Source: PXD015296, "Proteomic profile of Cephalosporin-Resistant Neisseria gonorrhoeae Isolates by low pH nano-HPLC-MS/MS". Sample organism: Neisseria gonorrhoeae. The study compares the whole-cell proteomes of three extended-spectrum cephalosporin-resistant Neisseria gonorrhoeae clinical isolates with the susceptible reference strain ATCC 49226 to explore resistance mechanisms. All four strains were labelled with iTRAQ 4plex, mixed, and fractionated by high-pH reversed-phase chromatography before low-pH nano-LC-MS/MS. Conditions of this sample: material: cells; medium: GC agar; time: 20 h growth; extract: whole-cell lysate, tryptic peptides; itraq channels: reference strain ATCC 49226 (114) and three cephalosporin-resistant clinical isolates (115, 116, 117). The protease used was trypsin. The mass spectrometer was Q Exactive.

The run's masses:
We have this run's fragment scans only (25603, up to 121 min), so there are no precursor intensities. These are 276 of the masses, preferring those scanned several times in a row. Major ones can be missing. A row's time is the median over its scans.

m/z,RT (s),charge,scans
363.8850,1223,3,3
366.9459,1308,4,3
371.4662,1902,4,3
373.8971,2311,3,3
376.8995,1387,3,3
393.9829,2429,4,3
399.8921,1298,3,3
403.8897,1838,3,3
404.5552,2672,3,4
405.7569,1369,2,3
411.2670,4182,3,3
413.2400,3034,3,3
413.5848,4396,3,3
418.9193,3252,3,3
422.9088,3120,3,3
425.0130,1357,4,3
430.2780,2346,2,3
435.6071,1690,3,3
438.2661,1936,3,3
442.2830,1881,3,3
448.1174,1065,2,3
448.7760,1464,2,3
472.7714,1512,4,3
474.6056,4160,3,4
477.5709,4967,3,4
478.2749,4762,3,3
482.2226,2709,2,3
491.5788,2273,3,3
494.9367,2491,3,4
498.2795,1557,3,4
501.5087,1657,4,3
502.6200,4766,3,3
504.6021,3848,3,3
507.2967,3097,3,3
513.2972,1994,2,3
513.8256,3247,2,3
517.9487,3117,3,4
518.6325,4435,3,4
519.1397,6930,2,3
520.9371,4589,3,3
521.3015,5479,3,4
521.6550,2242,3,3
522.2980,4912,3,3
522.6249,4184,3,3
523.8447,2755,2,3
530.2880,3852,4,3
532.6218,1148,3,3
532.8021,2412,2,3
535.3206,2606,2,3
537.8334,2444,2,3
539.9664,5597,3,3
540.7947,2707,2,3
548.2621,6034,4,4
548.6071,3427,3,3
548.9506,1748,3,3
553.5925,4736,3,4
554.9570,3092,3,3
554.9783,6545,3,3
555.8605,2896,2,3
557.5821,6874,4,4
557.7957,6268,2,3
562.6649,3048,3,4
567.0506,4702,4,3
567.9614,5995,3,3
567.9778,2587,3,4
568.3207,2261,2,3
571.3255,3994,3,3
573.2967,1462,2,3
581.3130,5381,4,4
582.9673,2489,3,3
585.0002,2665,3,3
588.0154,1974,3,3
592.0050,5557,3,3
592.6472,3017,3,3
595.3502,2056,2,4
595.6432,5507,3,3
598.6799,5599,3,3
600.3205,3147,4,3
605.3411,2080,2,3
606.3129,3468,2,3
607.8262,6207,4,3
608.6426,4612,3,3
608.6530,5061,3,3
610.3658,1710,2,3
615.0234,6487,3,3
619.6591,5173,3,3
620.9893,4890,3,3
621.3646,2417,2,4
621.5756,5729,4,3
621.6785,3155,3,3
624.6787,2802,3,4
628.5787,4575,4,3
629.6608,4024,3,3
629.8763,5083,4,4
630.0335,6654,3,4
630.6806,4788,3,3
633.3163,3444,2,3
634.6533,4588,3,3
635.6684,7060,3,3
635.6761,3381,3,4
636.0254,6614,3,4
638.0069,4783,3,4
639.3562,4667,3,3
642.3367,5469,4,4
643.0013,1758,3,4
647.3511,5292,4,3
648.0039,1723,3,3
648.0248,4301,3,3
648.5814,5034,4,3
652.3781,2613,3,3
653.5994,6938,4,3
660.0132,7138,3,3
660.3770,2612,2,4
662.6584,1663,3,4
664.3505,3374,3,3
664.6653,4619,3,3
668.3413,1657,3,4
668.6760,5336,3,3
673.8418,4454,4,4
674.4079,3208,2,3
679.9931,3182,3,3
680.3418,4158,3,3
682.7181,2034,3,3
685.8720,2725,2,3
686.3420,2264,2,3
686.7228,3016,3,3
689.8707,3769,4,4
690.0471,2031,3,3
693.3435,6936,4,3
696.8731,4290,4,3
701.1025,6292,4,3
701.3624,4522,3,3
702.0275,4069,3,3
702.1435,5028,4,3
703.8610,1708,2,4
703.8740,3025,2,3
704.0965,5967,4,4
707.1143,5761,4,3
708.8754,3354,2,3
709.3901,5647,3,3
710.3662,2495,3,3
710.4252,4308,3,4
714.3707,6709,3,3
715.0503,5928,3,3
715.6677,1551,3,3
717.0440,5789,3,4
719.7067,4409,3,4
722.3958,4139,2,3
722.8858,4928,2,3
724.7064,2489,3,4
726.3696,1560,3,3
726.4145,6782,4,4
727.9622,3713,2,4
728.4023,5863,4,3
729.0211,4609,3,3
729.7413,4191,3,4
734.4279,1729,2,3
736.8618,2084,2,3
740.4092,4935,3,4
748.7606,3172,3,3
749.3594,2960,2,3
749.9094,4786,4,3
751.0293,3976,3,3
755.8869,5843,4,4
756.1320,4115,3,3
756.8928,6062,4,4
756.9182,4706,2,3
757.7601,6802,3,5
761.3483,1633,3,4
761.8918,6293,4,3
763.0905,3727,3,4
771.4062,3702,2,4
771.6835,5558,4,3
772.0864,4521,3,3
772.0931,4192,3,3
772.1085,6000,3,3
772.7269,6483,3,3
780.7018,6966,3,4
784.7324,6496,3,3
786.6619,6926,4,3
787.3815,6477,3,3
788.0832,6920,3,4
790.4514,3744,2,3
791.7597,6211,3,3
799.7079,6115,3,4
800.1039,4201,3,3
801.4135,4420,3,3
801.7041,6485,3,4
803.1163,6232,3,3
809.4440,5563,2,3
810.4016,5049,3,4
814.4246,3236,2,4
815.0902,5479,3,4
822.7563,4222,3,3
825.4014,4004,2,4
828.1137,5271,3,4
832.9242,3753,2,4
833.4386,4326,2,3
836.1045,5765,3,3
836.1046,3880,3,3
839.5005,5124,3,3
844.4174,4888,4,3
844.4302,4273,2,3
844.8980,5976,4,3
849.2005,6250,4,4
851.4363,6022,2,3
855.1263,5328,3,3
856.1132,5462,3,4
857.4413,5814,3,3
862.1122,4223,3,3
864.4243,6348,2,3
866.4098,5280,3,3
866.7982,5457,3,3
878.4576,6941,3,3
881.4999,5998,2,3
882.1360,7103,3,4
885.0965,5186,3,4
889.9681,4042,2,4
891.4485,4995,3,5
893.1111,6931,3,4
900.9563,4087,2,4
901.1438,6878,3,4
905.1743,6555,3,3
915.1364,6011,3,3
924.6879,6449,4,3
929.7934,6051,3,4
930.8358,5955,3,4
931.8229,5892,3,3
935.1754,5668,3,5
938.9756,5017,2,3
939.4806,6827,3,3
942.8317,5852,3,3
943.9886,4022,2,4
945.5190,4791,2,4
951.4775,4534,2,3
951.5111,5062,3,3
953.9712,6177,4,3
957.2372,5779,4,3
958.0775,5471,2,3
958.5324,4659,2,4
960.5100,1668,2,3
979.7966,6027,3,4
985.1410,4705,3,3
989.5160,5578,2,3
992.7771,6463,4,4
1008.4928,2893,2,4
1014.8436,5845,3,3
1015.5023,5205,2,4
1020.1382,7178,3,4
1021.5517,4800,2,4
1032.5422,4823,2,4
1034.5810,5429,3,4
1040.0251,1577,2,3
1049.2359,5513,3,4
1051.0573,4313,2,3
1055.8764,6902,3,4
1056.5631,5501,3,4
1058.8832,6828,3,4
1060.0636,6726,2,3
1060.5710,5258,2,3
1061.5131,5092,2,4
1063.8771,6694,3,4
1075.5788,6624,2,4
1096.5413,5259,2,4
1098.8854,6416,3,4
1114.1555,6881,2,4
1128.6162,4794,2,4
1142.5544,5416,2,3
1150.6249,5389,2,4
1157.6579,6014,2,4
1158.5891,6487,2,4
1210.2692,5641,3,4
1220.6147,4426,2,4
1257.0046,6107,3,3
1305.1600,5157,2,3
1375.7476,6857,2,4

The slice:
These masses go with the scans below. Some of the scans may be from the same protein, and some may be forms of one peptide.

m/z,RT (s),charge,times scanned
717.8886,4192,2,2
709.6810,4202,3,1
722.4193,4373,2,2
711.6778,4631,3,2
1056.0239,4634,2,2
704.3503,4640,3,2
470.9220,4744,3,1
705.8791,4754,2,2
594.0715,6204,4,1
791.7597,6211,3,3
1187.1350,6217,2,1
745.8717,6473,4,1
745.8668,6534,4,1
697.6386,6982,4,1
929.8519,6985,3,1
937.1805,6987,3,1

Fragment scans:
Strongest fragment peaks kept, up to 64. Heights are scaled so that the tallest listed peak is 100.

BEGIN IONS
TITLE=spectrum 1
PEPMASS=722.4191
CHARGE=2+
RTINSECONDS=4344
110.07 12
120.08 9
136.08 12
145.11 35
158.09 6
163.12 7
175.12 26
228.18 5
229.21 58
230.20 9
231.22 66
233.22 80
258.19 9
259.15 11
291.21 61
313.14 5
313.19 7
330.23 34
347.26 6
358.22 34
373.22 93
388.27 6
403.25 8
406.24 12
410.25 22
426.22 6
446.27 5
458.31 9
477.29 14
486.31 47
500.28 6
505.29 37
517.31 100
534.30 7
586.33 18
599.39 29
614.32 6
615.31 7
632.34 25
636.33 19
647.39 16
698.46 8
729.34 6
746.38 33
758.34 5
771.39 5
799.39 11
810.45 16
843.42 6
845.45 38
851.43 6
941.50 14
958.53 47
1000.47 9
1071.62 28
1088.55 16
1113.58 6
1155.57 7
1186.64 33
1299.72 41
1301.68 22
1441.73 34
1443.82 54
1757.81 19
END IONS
Sequence: [iTRAQ4plex]-LDILVNN[Deamidated]AGITR
Estimated probability: 98%
Other contenders: -
Peak identities: 145.11 is intact tag, 158.09 is y(1)-NH3, 175.12 is y(1), 230.20 is a(1), 258.19 is b(1), 373.22 is b(2), 446.27 is y(4), 458.31 is a(3), 486.31 is b(3), 500.28 is y(5)-NH3, 517.31 is y(5), 599.39 is b(4), 614.32 is y(6)-H2O, 615.31 is y(6)-NH3, 632.34 is y(6), 698.46 is b(5), 746.38 is y(7), 845.45 is y(8), 958.53 is y(9), 1071.62 is y(10), 1186.64 is y(11), 1443.82 is prec

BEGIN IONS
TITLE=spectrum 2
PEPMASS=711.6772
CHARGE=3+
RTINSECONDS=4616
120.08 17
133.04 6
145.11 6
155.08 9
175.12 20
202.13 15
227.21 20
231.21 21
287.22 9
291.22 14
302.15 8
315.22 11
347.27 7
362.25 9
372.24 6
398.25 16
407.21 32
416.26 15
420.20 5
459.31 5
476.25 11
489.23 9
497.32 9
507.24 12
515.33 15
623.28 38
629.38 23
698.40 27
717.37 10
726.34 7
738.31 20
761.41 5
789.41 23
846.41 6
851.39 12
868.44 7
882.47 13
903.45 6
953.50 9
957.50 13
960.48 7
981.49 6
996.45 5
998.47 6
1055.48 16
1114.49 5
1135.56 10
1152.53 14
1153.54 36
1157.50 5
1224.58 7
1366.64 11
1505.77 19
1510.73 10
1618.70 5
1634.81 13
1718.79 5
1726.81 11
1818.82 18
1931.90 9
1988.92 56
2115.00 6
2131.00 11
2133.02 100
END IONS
Sequence: none found

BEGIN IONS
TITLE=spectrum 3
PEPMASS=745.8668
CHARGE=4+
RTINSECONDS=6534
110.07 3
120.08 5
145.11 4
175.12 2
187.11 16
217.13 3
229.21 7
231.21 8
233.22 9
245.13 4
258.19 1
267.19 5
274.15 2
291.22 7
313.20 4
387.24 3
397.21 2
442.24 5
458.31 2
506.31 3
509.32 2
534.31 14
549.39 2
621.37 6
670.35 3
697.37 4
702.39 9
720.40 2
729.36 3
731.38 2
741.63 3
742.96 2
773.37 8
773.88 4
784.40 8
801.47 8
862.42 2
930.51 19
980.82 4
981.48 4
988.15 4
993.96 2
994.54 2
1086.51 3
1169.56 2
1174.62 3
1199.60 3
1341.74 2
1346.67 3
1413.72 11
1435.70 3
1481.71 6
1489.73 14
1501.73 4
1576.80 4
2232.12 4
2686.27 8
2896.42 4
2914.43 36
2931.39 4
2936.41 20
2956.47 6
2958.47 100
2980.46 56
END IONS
Sequence: [iTRAQ4plex]-ISLFDDEIDRLDM[Oxidation]FDPLSGSLHQR via the M+1 peak
Estimated probability: 90%
Other contenders: -
Peak identities: 110.07 is imm H, 120.08 is imm F, 145.11 is intact tag, 175.12 is y(1), 258.19 is b(1), 458.31 is b(3), 697.37 is y(6), 702.39 is b(5)-H2O, 720.40 is b(5), 731.38 is b(11)^2, 784.40 is y(7), 862.42 is b(13)^2, 994.54 is y(9), 1576.80 is b(12)

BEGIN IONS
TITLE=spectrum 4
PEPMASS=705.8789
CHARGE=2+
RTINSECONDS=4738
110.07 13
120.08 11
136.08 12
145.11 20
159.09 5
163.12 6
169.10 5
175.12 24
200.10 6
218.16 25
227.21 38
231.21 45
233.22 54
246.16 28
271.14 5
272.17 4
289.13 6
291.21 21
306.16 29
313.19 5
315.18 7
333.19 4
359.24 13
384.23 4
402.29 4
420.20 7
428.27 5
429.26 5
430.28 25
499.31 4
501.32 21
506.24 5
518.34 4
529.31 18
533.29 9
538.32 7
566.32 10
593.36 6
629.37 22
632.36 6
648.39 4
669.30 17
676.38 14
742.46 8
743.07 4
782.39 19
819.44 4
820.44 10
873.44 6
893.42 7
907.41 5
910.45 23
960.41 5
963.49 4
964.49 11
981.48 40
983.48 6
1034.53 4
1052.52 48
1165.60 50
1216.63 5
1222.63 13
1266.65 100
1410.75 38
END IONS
Sequence: [iTRAQ4plex]-TLAAQLYAEMR
Estimated probability: 99%
Other contenders: -
Peak identities: 136.08 is imm Y, 145.11 is intact tag, 175.12 is y(1), 200.10 is int. AQ, 218.16 is a(1), 246.16 is b(1), 271.14 is int. AAQ, 289.13 is y(2)-NH3, 306.16 is y(2), 313.19 is int. AQL, 359.24 is b(2), 384.23 is int. LAAQ, 402.29 is a(3), 430.28 is b(3), 501.32 is b(4), 506.24 is y(4), 629.37 is b(5), 669.30 is y(5), 742.46 is b(6), 782.39 is y(6), 893.42 is y(7)-NH3, 910.45 is y(7), 981.48 is y(8), 1052.52 is y(9), 1165.60 is y(10), 1410.75 is prec

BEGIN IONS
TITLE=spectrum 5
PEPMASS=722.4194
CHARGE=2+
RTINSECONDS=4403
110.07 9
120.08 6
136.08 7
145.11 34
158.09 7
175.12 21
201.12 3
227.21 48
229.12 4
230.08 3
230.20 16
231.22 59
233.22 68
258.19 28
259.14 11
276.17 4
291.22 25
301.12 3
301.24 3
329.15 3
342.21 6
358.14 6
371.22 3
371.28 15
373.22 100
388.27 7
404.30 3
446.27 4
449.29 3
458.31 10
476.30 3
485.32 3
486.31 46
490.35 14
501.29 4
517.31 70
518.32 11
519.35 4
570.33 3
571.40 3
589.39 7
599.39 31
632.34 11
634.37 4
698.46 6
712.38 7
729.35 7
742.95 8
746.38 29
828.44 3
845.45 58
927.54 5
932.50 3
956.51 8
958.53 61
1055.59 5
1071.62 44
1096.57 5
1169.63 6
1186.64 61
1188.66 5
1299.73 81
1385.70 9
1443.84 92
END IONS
Same precursor as scan 1. The peaks in common include that scan's y(4), y(5), y(6), y(7), y(8), y(9), y(10) and y(11).
Sequence: [iTRAQ4plex]-LDILVNN[Deamidated]AGITR
Estimated probability: 99%
Other contenders: -
Peak identities: 145.11 is intact tag, 158.09 is y(1)-NH3, 175.12 is y(1), 201.12 is int. DI-CO, 229.12 is int. DI, 230.08 is int. NN[Deamidated], 230.20 is a(1), 258.19 is b(1), 259.14 is y(2)-NH3, 276.17 is y(2), 301.12 is int. NN[Deamidated]A, 329.15 is int. VNN[Deamidated], 342.21 is int. DIL, 358.14 is int. NN[Deamidated]AG, 373.22 is b(2), 446.27 is y(4), 458.31 is a(3), 486.31 is b(3), 517.31 is y(5), 571.40 is a(4), 599.39 is b(4), 632.34 is y(6), 698.46 is b(5), 729.35 is y(7)-NH3, 746.38 is y(7), 845.45 is y(8), 958.53 is y(9), 1055.59 is b(9), 1071.62 is y(10), 1169.63 is y(11)-NH3, 1186.64 is y(11), 1443.84 is prec

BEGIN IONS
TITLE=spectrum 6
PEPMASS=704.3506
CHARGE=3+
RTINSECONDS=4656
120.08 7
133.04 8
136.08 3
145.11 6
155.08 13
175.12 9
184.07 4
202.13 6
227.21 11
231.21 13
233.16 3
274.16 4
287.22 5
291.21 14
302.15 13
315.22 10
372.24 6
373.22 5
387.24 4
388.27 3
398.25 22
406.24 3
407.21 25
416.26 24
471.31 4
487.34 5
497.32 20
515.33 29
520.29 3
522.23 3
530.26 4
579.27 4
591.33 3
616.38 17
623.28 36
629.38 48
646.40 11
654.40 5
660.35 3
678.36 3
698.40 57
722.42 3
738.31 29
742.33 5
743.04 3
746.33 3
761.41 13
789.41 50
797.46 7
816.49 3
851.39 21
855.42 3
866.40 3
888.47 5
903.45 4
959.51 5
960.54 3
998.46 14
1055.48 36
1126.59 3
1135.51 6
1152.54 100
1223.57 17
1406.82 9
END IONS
Sequence: [iTRAQ4plex]-GITVNC[Carbamidomethyl]VAPGFIDTDMTR
Estimated probability: 99%
Other contenders: -
Peak identities: 120.08 is imm F, 133.04 is imm C(cam), 145.11 is intact tag, 155.08 is int. PG, 175.12 is y(1), 202.13 is b(1), 287.22 is a(2), 302.15 is int. PGF, 315.22 is b(2), 388.27 is a(3), 398.25 is b(3)-H2O, 407.21 is y(3), 416.26 is b(3), 487.34 is a(4), 497.32 is b(4)-H2O, 515.33 is b(4), 522.23 is y(4), 530.26 is int. PGFID, 623.28 is y(5), 629.38 is b(5), 738.31 is y(6), 761.41 is a(6), 789.41 is b(6), 851.39 is y(7), 888.47 is b(7), 959.51 is b(8), 998.46 is y(8), 1055.48 is y(9), 1135.51 is y(10)-NH3, 1152.54 is y(10), 1223.57 is y(11)

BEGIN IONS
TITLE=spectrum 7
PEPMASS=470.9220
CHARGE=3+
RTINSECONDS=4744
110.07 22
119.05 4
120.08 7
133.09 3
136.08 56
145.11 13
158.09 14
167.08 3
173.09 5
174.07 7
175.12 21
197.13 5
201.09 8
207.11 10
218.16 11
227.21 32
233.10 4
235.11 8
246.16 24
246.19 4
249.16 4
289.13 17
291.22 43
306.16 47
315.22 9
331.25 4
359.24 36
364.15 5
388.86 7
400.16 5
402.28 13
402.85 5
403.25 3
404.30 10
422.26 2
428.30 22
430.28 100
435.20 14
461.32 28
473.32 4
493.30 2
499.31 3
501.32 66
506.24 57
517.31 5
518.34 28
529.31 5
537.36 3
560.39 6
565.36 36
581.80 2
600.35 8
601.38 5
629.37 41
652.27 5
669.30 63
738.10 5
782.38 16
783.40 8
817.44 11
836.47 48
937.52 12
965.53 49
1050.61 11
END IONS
The same neutral mass as scan 4, in a different charge state and at about the same time. Shared peaks include scan 4's b(3), b(4), b(5), y(1), y(2), y(4), y(5) and y(6).
Sequence: [iTRAQ4plex]-TLAAQLYAEMR
Estimated probability: 99%
Other contenders: -
Peak identities: 136.08 is imm Y, 145.11 is intact tag, 158.09 is y(1)-NH3, 173.09 is int. AE-CO, 175.12 is y(1), 201.09 is int. AE, 207.11 is int. YA-CO, 218.16 is a(1), 235.11 is int. YA, 246.16 is b(1), 289.13 is y(2)-NH3, 306.16 is y(2), 331.25 is a(2), 359.24 is b(2), 364.15 is int. YAE, 402.28 is a(3), 430.28 is b(3), 435.20 is y(3), 473.32 is a(4), 501.32 is b(4), 506.24 is y(4), 601.38 is a(5), 629.37 is b(5), 652.27 is y(5)-NH3, 669.30 is y(5), 782.38 is y(6)

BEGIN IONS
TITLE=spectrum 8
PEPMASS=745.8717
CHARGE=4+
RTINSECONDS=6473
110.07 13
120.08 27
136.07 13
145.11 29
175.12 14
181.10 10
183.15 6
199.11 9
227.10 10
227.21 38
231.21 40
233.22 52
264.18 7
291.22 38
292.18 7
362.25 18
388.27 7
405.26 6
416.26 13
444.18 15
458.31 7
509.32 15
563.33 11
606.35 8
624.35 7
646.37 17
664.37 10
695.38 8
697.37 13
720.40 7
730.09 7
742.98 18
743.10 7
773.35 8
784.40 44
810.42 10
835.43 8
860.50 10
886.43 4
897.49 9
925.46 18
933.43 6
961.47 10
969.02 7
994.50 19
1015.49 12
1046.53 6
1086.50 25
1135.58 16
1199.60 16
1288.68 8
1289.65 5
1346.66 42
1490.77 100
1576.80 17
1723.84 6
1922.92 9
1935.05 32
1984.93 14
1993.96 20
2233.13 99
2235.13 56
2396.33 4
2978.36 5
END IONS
Sequence: [iTRAQ4plex]-ISLFDDEIDRLDM[Oxidation]FDPLSGSLHQR via the M+1 peak
Estimated probability: 90%
Other contenders: -
Peak identities: 110.07 is imm H, 120.08 is imm F, 145.11 is intact tag, 175.12 is y(1), 458.31 is b(3), 697.37 is y(6), 720.40 is b(5), 784.40 is y(7), 835.43 is b(6), 897.49 is y(8), 1576.80 is b(12), 1723.84 is b(13)

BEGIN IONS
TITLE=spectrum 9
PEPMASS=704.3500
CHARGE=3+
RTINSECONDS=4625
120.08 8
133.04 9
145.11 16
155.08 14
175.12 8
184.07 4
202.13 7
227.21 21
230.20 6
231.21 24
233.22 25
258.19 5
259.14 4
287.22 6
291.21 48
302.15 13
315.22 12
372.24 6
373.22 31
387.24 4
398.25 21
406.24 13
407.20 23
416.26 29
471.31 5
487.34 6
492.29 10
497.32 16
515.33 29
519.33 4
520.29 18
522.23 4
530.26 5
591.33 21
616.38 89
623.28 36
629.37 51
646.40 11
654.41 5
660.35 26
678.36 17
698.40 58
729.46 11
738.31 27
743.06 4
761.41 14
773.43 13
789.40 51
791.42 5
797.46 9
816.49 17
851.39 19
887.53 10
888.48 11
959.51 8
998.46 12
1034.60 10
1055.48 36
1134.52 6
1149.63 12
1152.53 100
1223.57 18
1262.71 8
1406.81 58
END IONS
Same precursor as scan 6. Recurring here: scan 6's y(4), y(5), y(6), y(7), y(8), y(9), y(10) and y(11).
Sequence: [iTRAQ4plex]-GITVNC[Carbamidomethyl]VAPGFIDTDMTR
Estimated probability: 99%
Other contenders: -
Peak identities: 120.08 is imm F, 133.04 is imm C(cam), 145.11 is intact tag, 155.08 is int. PG, 175.12 is y(1), 202.13 is b(1), 259.14 is y(2)-NH3, 287.22 is a(2), 302.15 is int. PGF, 398.25 is b(3)-H2O, 407.20 is y(3), 416.26 is b(3), 487.34 is a(4), 497.32 is b(4)-H2O, 515.33 is b(4), 522.23 is y(4), 530.26 is int. PGFID, 623.28 is y(5), 629.37 is b(5), 738.31 is y(6), 761.41 is a(6), 789.40 is b(6), 851.39 is y(7), 959.51 is b(8), 998.46 is y(8), 1055.48 is y(9), 1134.52 is y(10)-H2O, 1152.53 is y(10), 1223.57 is y(11)
Apparently also in the isolation window: [iTRAQ4plex]-IDFASLPLDK[iTRAQ4plex], 2+, precursor 703.91. Ions: 291.21 is y(1), 373.22 is b(2), 406.24 is y(2), 519.33 is y(3), 520.29 is b(3), 591.33 is b(4), 616.38 is y(4), 678.36 is b(5), 729.46 is y(5), 816.49 is y(6), 887.53 is y(7), 1034.60 is y(8), 1149.63 is y(9)

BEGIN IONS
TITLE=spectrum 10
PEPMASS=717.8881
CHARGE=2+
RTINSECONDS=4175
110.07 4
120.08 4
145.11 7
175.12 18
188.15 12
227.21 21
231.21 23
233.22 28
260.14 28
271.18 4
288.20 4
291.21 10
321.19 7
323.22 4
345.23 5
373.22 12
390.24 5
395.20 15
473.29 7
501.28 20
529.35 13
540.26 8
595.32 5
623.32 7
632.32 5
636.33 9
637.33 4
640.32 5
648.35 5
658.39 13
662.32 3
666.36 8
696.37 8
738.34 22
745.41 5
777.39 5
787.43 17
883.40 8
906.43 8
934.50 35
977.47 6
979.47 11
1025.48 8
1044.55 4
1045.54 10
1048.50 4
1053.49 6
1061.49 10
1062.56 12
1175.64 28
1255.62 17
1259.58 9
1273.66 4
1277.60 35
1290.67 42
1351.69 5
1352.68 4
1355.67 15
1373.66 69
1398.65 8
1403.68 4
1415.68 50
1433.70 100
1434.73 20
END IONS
Sequence: [iTRAQ4plex]-DLQFEEAAVLR
Estimated probability: 99%
Other contenders: -
Peak identities: 120.08 is imm F, 145.11 is intact tag, 175.12 is y(1), 260.14 is b(1), 271.18 is y(2)-NH3, 288.20 is y(2), 321.19 is y(6)-NH3^2, 345.23 is a(2), 373.22 is b(2), 473.29 is a(3), 501.28 is b(3), 529.35 is y(5), 648.35 is b(4), 658.39 is y(6), 777.39 is b(5), 787.43 is y(7), 906.43 is b(6), 934.50 is y(8), 977.47 is b(7), 1044.55 is y(9)-H2O, 1045.54 is y(9)-NH3, 1048.50 is b(8), 1062.56 is y(9), 1175.64 is y(10)

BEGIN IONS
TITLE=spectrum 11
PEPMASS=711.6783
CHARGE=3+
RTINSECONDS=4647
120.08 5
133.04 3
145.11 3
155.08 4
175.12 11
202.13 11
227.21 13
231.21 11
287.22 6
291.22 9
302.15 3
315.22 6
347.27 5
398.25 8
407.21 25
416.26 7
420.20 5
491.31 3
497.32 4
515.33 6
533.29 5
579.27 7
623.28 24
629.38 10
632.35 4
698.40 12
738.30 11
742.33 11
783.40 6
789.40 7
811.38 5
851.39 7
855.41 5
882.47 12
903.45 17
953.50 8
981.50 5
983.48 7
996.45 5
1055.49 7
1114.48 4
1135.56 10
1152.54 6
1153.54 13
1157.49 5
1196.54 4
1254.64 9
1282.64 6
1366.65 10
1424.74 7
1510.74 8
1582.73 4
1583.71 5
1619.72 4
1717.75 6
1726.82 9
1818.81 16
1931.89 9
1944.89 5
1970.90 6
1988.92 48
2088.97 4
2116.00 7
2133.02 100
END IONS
Sequence: no reliable match

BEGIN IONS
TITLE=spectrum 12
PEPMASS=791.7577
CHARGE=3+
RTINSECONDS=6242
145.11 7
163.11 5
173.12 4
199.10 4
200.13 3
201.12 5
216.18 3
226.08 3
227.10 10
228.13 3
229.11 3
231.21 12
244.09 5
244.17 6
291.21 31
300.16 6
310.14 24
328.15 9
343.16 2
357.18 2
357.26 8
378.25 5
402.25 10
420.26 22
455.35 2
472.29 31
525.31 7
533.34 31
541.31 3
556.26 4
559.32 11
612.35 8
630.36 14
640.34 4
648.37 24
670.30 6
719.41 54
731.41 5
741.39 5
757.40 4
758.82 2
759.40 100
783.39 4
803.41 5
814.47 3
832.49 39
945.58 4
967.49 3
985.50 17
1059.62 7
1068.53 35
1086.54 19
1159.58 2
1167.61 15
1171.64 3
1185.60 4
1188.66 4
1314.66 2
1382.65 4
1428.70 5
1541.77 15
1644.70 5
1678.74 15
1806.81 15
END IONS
Sequence: [iTRAQ4plex]-VLN[Deamidated]SAEPETVENLIADIEK[iTRAQ4plex]
Estimated probability: 99%
Other contenders: -
Peak identities: 291.21 is y(1), 300.16 is int. IAD, 310.14 is int. PET-H2O, 328.15 is int. PET, 343.16 is int. VEN, 357.18 is int. ENL, 357.26 is b(2), 402.25 is y(2)-H2O, 420.26 is y(2), 472.29 is b(3), 533.34 is y(3), 541.31 is b(4)-H2O, 556.26 is int. PETVE, 559.32 is b(4), 612.35 is b(5)-H2O, 630.36 is b(5), 648.37 is y(4), 670.30 is int. PETVEN, 719.41 is y(5), 731.41 is a(6), 741.39 is b(6)-H2O, 759.40 is b(6), 832.49 is y(6), 945.58 is y(7), 967.49 is b(8)-H2O, 985.50 is b(8), 1059.62 is y(8), 1068.53 is b(9)-H2O, 1086.54 is b(9), 1167.61 is b(10)-H2O, 1171.64 is y(9)-NH3, 1188.66 is y(9), 1314.66 is b(11), 1428.70 is b(12), 1541.77 is b(13)

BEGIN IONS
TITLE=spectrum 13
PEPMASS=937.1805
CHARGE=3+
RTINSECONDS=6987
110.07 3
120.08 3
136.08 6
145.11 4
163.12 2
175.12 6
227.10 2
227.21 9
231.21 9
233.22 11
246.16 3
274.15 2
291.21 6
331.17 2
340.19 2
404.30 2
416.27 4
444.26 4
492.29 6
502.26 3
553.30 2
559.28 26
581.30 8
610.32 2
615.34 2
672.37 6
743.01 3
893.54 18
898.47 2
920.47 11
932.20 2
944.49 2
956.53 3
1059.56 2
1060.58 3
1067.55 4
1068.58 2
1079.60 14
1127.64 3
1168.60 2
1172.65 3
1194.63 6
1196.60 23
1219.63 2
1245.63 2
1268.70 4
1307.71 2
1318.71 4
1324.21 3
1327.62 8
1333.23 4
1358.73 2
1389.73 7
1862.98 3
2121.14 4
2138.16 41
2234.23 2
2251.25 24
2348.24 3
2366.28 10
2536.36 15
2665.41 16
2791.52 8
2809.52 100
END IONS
Sequence: no reliable match

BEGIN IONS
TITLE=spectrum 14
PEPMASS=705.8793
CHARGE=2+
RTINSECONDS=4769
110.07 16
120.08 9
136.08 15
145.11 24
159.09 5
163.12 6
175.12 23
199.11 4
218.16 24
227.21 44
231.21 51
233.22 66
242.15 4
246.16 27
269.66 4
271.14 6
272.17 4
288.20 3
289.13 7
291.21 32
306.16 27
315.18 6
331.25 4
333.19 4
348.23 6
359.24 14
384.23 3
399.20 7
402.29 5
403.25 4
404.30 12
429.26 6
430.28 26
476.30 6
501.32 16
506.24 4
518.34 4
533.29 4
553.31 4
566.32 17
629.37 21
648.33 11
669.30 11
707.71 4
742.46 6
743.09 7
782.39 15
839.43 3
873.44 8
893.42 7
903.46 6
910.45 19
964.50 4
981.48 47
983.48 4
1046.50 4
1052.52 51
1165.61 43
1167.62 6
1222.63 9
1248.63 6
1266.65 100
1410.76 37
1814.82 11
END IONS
The same neutral mass as scan 7, at another charge and at about the same time. Shared peaks include that scan's b(3), b(4), b(5), y(1), y(2), y(4), y(5) and y(6).
Sequence: [iTRAQ4plex]-TLAAQLYAEMR
Estimated probability: 99%
Other contenders: -
Peak identities: 136.08 is imm Y, 145.11 is intact tag, 175.12 is y(1), 218.16 is a(1), 242.15 is int. QL, 246.16 is b(1), 271.14 is int. AAQ, 289.13 is y(2)-NH3, 306.16 is y(2), 331.25 is a(2), 359.24 is b(2), 384.23 is int. LAAQ, 430.28 is b(3), 501.32 is b(4), 506.24 is y(4), 629.37 is b(5), 669.30 is y(5), 742.46 is b(6), 782.39 is y(6), 893.42 is y(7)-NH3, 910.45 is y(7), 981.48 is y(8), 1052.52 is y(9), 1165.61 is y(10), 1410.76 is prec

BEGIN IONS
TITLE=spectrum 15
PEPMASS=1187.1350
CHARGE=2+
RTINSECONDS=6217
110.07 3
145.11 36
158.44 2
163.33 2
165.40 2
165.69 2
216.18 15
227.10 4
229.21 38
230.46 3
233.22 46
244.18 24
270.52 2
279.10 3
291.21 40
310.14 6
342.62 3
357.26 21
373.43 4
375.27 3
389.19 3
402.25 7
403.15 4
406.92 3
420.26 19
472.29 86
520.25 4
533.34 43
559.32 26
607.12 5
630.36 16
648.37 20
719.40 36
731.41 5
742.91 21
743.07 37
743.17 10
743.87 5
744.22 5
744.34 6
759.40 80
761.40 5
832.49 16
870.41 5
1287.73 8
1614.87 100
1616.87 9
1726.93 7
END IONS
Same neutral mass as scan 12, at another charge and at about the same time. The peaks in common include scan 12's b(5), b(6), y(1), y(2), y(3), y(4), y(5) and y(6).
Sequence: [iTRAQ4plex]-VLN[Deamidated]SAEPETVENLIADIEK[iTRAQ4plex]
Estimated probability: 99%
Other contenders: -
Peak identities: 145.11 is intact tag, 216.18 is a(1), 227.10 is int. EP, 244.18 is b(1), 291.21 is y(1), 357.26 is b(2), 402.25 is y(2)-H2O, 403.15 is int. N[Deamidated]SAE, 420.26 is y(2), 472.29 is b(3), 533.34 is y(3), 559.32 is b(4), 630.36 is b(5), 648.37 is y(4), 719.40 is y(5), 731.41 is a(6), 759.40 is b(6), 832.49 is y(6), 1287.73 is y(10), 1614.87 is y(13)

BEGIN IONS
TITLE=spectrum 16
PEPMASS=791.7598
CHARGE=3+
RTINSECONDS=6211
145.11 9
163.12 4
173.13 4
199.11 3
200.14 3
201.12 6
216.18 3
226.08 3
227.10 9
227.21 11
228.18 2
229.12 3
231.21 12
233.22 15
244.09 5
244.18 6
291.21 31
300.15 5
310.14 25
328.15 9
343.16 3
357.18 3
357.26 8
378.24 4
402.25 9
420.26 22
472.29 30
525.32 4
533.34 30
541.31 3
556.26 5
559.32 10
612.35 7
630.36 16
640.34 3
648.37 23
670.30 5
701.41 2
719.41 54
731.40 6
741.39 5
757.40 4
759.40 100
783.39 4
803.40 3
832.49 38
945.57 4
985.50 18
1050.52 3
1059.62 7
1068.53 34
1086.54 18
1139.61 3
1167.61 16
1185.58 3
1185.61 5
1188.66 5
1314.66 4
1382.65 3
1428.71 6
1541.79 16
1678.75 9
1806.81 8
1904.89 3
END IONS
Same neutral mass as scan 15, in a different charge state and at about the same time. The peaks in common include that scan's b(5), b(6), y(1), y(2), y(3), y(4), y(5) and y(6).
Sequence: [iTRAQ4plex]-VLN[Deamidated]SAEPETVENLIADIEK[iTRAQ4plex]
Estimated probability: 99%
Other contenders: -
Peak identities: 145.11 is intact tag, 173.13 is int. TV-CO, 199.11 is int. EP-CO, 201.12 is int. TV, 216.18 is a(1), 226.08 is int. EN-H2O, 227.10 is int. EP, 229.12 is int. LN[Deamidated], 244.09 is int. EN, 244.18 is b(1), 291.21 is y(1), 300.15 is int. IAD, 310.14 is int. PET-H2O, 328.15 is int. PET, 343.16 is int. VEN, 357.18 is int. ENL, 357.26 is b(2), 402.25 is y(2)-H2O, 420.26 is y(2), 472.29 is b(3), 533.34 is y(3), 541.31 is b(4)-H2O, 556.26 is int. PETVE, 559.32 is b(4), 612.35 is b(5)-H2O, 630.36 is b(5), 648.37 is y(4), 670.30 is int. PETVEN, 719.41 is y(5), 731.40 is a(6), 741.39 is b(6)-H2O, 759.40 is b(6), 832.49 is y(6), 945.57 is y(7), 985.50 is b(8), 1059.62 is y(8), 1068.53 is b(9)-H2O, 1086.54 is b(9), 1185.61 is b(10), 1188.66 is y(9), 1314.66 is b(11), 1428.71 is b(12), 1541.79 is b(13)

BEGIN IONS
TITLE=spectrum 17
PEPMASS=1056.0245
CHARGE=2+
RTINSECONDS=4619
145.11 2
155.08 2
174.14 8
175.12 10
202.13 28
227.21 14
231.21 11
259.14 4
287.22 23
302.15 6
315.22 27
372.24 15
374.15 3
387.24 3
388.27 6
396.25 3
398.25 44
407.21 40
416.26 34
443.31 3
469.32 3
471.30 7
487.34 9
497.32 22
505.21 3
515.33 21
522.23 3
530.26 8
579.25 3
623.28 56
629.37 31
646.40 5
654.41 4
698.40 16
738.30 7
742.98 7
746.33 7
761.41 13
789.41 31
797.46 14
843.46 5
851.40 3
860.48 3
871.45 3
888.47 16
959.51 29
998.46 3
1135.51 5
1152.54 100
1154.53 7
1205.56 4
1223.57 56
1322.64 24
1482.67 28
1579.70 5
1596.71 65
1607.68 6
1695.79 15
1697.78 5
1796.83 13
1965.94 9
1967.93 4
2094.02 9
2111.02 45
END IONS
Same neutral mass as scan 6, in a different charge state. Shared peaks include that scan's y(3), y(4), y(5), y(6), y(7), y(8), y(10) and y(11).
Sequence: [iTRAQ4plex]-GITVNC[Carbamidomethyl]VAPGFIDTDMTR
Estimated probability: 99%
Other contenders: -
Peak identities: 145.11 is intact tag, 155.08 is int. PG, 174.14 is a(1), 175.12 is y(1), 202.13 is b(1), 259.14 is y(2)-NH3, 287.22 is a(2), 302.15 is int. PGF, 315.22 is b(2), 374.15 is int. VNC[Carbamidomethyl], 388.27 is a(3), 398.25 is b(3)-H2O, 407.21 is y(3), 416.26 is b(3), 487.34 is a(4), 497.32 is b(4)-H2O, 505.21 is y(4)-NH3, 515.33 is b(4), 522.23 is y(4), 530.26 is int. PGFID, 623.28 is y(5), 629.37 is b(5), 738.30 is y(6), 761.41 is a(6), 789.41 is b(6), 851.40 is y(7), 860.48 is a(7), 871.45 is b(7)-NH3, 888.47 is b(7), 959.51 is b(8), 998.46 is y(8), 1135.51 is y(10)-NH3, 1152.54 is y(10), 1205.56 is y(11)-H2O, 1223.57 is y(11), 1322.64 is y(12), 1482.67 is y(13), 1579.70 is y(14)-NH3, 1596.71 is y(14), 1695.79 is y(15), 1796.83 is y(16)

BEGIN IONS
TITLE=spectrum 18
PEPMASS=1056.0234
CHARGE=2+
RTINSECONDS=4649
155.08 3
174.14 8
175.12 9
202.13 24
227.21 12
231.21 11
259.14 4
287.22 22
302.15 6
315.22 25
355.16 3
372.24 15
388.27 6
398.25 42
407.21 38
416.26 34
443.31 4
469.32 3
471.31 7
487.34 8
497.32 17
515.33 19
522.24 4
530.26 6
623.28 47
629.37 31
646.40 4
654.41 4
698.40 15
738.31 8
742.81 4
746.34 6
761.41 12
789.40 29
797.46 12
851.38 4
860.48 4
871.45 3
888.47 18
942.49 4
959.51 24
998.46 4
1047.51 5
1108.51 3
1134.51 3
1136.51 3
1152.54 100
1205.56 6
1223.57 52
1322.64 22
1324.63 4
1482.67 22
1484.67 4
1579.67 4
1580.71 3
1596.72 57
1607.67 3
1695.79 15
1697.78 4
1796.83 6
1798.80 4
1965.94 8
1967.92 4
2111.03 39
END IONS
The same precursor as scan 17. Shared peaks include that scan's y(8), y(10), y(11), y(12), y(13), y(14), y(15) and y(16).
Sequence: [iTRAQ4plex]-GITVNC[Carbamidomethyl]VAPGFIDTDMTR
Estimated probability: 99%
Other contenders: -
Peak identities: 155.08 is int. PG, 174.14 is a(1), 175.12 is y(1), 202.13 is b(1), 259.14 is y(2)-NH3, 287.22 is a(2), 302.15 is int. PGF, 315.22 is b(2), 388.27 is a(3), 398.25 is b(3)-H2O, 407.21 is y(3), 416.26 is b(3), 487.34 is a(4), 497.32 is b(4)-H2O, 515.33 is b(4), 522.24 is y(4), 530.26 is int. PGFID, 623.28 is y(5), 629.37 is b(5), 738.31 is y(6), 761.41 is a(6), 789.40 is b(6), 860.48 is a(7), 871.45 is b(7)-NH3, 888.47 is b(7), 942.49 is b(8)-NH3, 959.51 is b(8), 998.46 is y(8), 1047.51 is prec-NH3^2, 1152.54 is y(10), 1205.56 is y(11)-H2O, 1223.57 is y(11), 1322.64 is y(12), 1482.67 is y(13), 1596.72 is y(14), 1695.79 is y(15), 1796.83 is y(16)

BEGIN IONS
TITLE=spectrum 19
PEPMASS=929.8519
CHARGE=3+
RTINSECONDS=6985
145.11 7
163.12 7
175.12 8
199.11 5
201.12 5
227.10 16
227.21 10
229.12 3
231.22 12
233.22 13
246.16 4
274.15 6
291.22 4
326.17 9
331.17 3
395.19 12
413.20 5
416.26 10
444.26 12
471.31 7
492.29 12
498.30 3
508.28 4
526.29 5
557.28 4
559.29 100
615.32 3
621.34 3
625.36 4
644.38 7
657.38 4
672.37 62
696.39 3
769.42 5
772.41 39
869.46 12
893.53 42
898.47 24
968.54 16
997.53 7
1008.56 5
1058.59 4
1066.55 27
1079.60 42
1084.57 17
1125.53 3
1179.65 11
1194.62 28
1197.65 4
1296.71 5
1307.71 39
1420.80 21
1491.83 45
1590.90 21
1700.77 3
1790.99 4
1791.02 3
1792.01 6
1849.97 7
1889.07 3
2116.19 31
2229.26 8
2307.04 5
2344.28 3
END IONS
Sequence: [iTRAQ4plex]-EGLDIPEVSLVAILDADK[iTRAQ4plex]EGFLR
Estimated probability: 99%
Other contenders: -
Peak identities: 145.11 is intact tag, 175.12 is y(1), 199.11 is int. PE-CO, 201.12 is int. SL, 227.10 is int. PE, 229.12 is int. LD, 246.16 is a(1), 274.15 is b(1), 326.17 is int. DIP, 331.17 is b(2), 413.20 is int. PEVS, 416.26 is a(3), 444.26 is b(3), 492.29 is y(4), 526.29 is int. PEVSL, 559.29 is b(4), 621.34 is y(5), 625.36 is int. PEVSLV, 644.38 is a(5), 672.37 is b(5), 769.42 is b(6), 893.53 is y(6), 898.47 is b(7), 997.53 is b(8), 1008.56 is y(7), 1058.59 is y(18)^2, 1066.55 is b(9)-H2O, 1079.60 is y(8), 1084.57 is b(9), 1179.65 is b(10)-H2O, 1194.62 is y(9), 1197.65 is b(10), 1296.71 is b(11), 1307.71 is y(10), 1420.80 is y(11), 1491.83 is y(12), 1590.90 is y(13), 1791.02 is y(15), 1792.01 is y(15) M+1, 2116.19 is y(18), 2229.26 is y(19), 2344.28 is y(20)

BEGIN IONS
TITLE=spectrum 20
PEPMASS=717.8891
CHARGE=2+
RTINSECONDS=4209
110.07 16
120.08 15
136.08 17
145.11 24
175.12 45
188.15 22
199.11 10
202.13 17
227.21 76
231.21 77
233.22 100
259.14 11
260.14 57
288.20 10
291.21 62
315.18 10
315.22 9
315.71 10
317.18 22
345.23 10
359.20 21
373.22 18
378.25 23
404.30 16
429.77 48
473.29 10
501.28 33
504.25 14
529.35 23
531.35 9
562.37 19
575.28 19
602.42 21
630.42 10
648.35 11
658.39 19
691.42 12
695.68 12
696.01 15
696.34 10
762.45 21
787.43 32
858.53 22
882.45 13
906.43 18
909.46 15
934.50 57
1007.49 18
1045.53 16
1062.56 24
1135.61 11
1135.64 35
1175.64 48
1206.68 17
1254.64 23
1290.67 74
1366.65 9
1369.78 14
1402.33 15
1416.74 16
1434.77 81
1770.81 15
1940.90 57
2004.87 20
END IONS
Same precursor as scan 10. Recurring here: that scan's y(1), y(2), y(5), y(6), y(7), y(8), y(9) and y(10).
Sequence: [iTRAQ4plex]-DLQFEEAAVLR
Estimated probability: 99%
Other contenders: -
Peak identities: 120.08 is imm F, 145.11 is intact tag, 175.12 is y(1), 260.14 is b(1), 288.20 is y(2), 345.23 is a(2), 373.22 is b(2), 473.29 is a(3), 501.28 is b(3), 529.35 is y(5), 648.35 is b(4), 658.39 is y(6), 787.43 is y(7), 906.43 is b(6), 934.50 is y(8), 1045.53 is y(9)-NH3, 1062.56 is y(9), 1175.64 is y(10), 1434.77 is prec
Apparently also in the isolation window: [iTRAQ4plex]-K[iTRAQ4plex]NVLDYNAWAEGTLK[iTRAQ4plex], 3+, precursor 718.74. Ions: 291.21 is y(1), 404.30 is y(2), 531.35 is b(2), 562.37 is y(4), 762.45 is y(6), 858.53 is b(5), 1135.64 is b(7), 1206.68 is b(8)

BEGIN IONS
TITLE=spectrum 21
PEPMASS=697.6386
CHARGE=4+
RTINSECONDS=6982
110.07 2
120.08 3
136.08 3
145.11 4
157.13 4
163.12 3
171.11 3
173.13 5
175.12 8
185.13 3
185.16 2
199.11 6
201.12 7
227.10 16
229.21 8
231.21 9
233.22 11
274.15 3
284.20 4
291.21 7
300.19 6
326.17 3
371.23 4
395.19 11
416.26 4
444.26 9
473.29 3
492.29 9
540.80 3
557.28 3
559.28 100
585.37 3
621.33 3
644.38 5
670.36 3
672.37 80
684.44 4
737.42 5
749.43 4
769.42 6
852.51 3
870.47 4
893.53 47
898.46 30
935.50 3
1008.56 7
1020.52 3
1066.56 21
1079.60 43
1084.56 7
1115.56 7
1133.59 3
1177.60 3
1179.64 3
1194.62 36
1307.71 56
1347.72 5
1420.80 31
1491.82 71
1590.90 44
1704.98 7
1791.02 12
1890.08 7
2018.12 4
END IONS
Same neutral mass as scan 19, at another charge and at about the same time. The peaks in common include that scan's y(6), y(7), y(8), y(9), y(10), y(11), y(13) and y(15).
Sequence: [iTRAQ4plex]-EGLDIPEVSLVAILDADK[iTRAQ4plex]EGFLR
Estimated probability: 99%
Other contenders: -
Peak identities: 120.08 is imm F, 145.11 is intact tag, 157.13 is int. AI-CO, 171.11 is int. GL, 173.13 is int. SL-CO, 175.12 is y(1), 185.13 is int. AI, 199.11 is int. PE-CO, 201.12 is int. SL, 227.10 is int. PE, 274.15 is b(1), 284.20 is int. LVA, 300.19 is int. VSL, 326.17 is int. DIP, 371.23 is int. SLVA, 416.26 is a(3), 444.26 is b(3), 492.29 is y(4), 559.28 is b(4), 621.33 is y(5), 644.38 is a(5), 672.37 is b(5), 737.42 is y(12)-H2O^2, 769.42 is b(6), 870.47 is a(7), 893.53 is y(6), 898.46 is b(7), 1008.56 is y(7), 1066.56 is b(9)-H2O, 1079.60 is y(8), 1084.56 is b(9), 1177.60 is y(9)-NH3, 1179.64 is b(10)-H2O, 1194.62 is y(9), 1307.71 is y(10), 1420.80 is y(11), 1590.90 is y(13), 1791.02 is y(15), 1890.08 is y(16)

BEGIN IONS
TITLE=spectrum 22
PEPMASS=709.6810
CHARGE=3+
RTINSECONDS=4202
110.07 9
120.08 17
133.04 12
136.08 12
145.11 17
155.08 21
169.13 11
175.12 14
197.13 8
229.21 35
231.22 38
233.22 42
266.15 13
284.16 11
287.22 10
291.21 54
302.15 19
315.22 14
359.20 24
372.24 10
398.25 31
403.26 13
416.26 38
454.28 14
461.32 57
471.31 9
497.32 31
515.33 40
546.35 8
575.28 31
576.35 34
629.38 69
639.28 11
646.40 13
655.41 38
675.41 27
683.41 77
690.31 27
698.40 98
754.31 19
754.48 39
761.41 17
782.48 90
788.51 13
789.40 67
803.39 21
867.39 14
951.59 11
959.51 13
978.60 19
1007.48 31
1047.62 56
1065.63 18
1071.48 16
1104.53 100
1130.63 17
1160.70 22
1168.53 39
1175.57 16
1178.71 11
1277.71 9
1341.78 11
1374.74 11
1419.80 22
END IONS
Relative to scan 17, the neutral mass is about 15.99 Da heavier. Shared peaks include scan 17's b(2), b(3), b(4), b(5), b(6), b(8) and y(1). Shifted by that mass: scan 17's y(5) to 639.28, y(6) to 754.31, y(7) to 867.39, y(10) to 1168.53.
Sequence: [iTRAQ4plex]-GITVNC[Carbamidomethyl]VAPGFIDTDM[Oxidation]TR
Estimated probability: 99%
Other contenders: -
Peak identities: 120.08 is imm F, 133.04 is imm C(cam), 145.11 is intact tag, 175.12 is y(1), 287.22 is a(2), 302.15 is int. PGF, 315.22 is b(2), 359.20 is y(3)-CH4SO, 398.25 is b(3)-H2O, 416.26 is b(3), 497.32 is b(4)-H2O, 515.33 is b(4), 575.28 is y(5)-CH4SO, 629.38 is b(5), 639.28 is y(5), 690.31 is y(6)-CH4SO, 754.31 is y(6), 761.41 is a(6), 789.40 is b(6), 803.39 is y(7)-CH4SO, 867.39 is y(7), 959.51 is b(8), 1007.48 is y(9)-CH4SO, 1071.48 is y(9), 1104.53 is y(10)-CH4SO, 1168.53 is y(10), 1175.57 is y(11)-CH4SO

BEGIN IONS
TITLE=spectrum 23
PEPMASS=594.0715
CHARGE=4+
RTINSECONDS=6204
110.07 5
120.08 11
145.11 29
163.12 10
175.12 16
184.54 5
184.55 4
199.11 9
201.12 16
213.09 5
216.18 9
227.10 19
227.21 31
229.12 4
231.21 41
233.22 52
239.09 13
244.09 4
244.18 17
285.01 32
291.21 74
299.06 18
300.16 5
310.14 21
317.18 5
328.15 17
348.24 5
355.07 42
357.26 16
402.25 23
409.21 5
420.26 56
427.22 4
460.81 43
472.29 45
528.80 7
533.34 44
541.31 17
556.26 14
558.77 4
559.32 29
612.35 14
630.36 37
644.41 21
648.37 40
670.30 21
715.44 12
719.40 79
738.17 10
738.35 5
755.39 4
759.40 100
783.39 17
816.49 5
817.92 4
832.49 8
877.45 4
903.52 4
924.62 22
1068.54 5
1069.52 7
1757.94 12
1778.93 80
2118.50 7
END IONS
Same neutral mass as scan 16, at another charge and at about the same time. Shared peaks include that scan's b(5), b(6), y(1), y(2), y(3), y(4), y(5) and y(6).
Sequence: [iTRAQ4plex]-VLN[Deamidated]SAEPETVENLIADIEK[iTRAQ4plex]
Estimated probability: 99%
Other contenders: -
Peak identities: 145.11 is intact tag, 199.11 is int. EP-CO, 201.12 is int. TV, 216.18 is a(1), 227.10 is int. EP, 229.12 is int. LN[Deamidated], 244.09 is int. EN, 244.18 is b(1), 291.21 is y(1), 300.16 is int. IAD, 310.14 is int. PET-H2O, 328.15 is int. PET, 357.26 is b(2), 402.25 is y(2)-H2O, 420.26 is y(2), 427.22 is int. PETV, 472.29 is b(3), 533.34 is y(3), 541.31 is b(4)-H2O, 556.26 is int. PETVE, 559.32 is b(4), 612.35 is b(5)-H2O, 630.36 is b(5), 648.37 is y(4), 670.30 is int. PETVEN, 719.40 is y(5), 759.40 is b(6), 832.49 is y(6), 1069.52 is b(9)-NH3

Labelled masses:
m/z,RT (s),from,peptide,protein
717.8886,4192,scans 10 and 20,[iTRAQ4plex]-DLQFEEAAVLR,uvrB
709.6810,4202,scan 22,[iTRAQ4plex]-GITVNC[Carbamidomethyl]VAPGFIDTDM[Oxidation]TR,fabG
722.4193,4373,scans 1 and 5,[iTRAQ4plex]-LDILVNN[Deamidated]AGITR,fabG
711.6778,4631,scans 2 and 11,not assigned,-
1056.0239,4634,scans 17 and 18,[iTRAQ4plex]-GITVNC[Carbamidomethyl]VAPGFIDTDMTR,fabG
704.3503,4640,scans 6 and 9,[iTRAQ4plex]-GITVNC[Carbamidomethyl]VAPGFIDTDMTR,fabG
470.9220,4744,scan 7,[iTRAQ4plex]-TLAAQLYAEMR,uvrB
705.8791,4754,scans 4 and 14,[iTRAQ4plex]-TLAAQLYAEMR,uvrB
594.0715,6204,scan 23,[iTRAQ4plex]-VLN[Deamidated]SAEPETVENLIADIEK[iTRAQ4plex],fabG
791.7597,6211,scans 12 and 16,[iTRAQ4plex]-VLN[Deamidated]SAEPETVENLIADIEK[iTRAQ4plex],fabG
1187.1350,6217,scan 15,[iTRAQ4plex]-VLN[Deamidated]SAEPETVENLIADIEK[iTRAQ4plex],fabG
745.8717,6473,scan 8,[iTRAQ4plex]-ISLFDDEIDRLDM[Oxidation]FDPLSGSLHQR via the M+1 peak,uvrB
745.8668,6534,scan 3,[iTRAQ4plex]-ISLFDDEIDRLDM[Oxidation]FDPLSGSLHQR via the M+1 peak,uvrB
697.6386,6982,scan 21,[iTRAQ4plex]-EGLDIPEVSLVAILDADK[iTRAQ4plex]EGFLR,uvrB
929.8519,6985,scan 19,[iTRAQ4plex]-EGLDIPEVSLVAILDADK[iTRAQ4plex]EGFLR,uvrB
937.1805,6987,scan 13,not assigned,-

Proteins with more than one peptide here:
- Scans 1, 5, 6, 9, 12, 15, 16, 17, 18, 22 and 23: 3 peptides of 3-oxoacyl-[acyl-carrier-protein] reductase (fabG, A0A4T9VSS8). These scans cover residues 61-79, 84-95 and 177-194 of its 248 residues.
- Scans 3, 4, 7, 8, 10, 14, 19, 20 and 21: 4 peptides of UvrABC system protein B (uvrB, Q50939). These scans cover residues 74-84, 220-243, 513-535 and 650-660 of its 675 residues.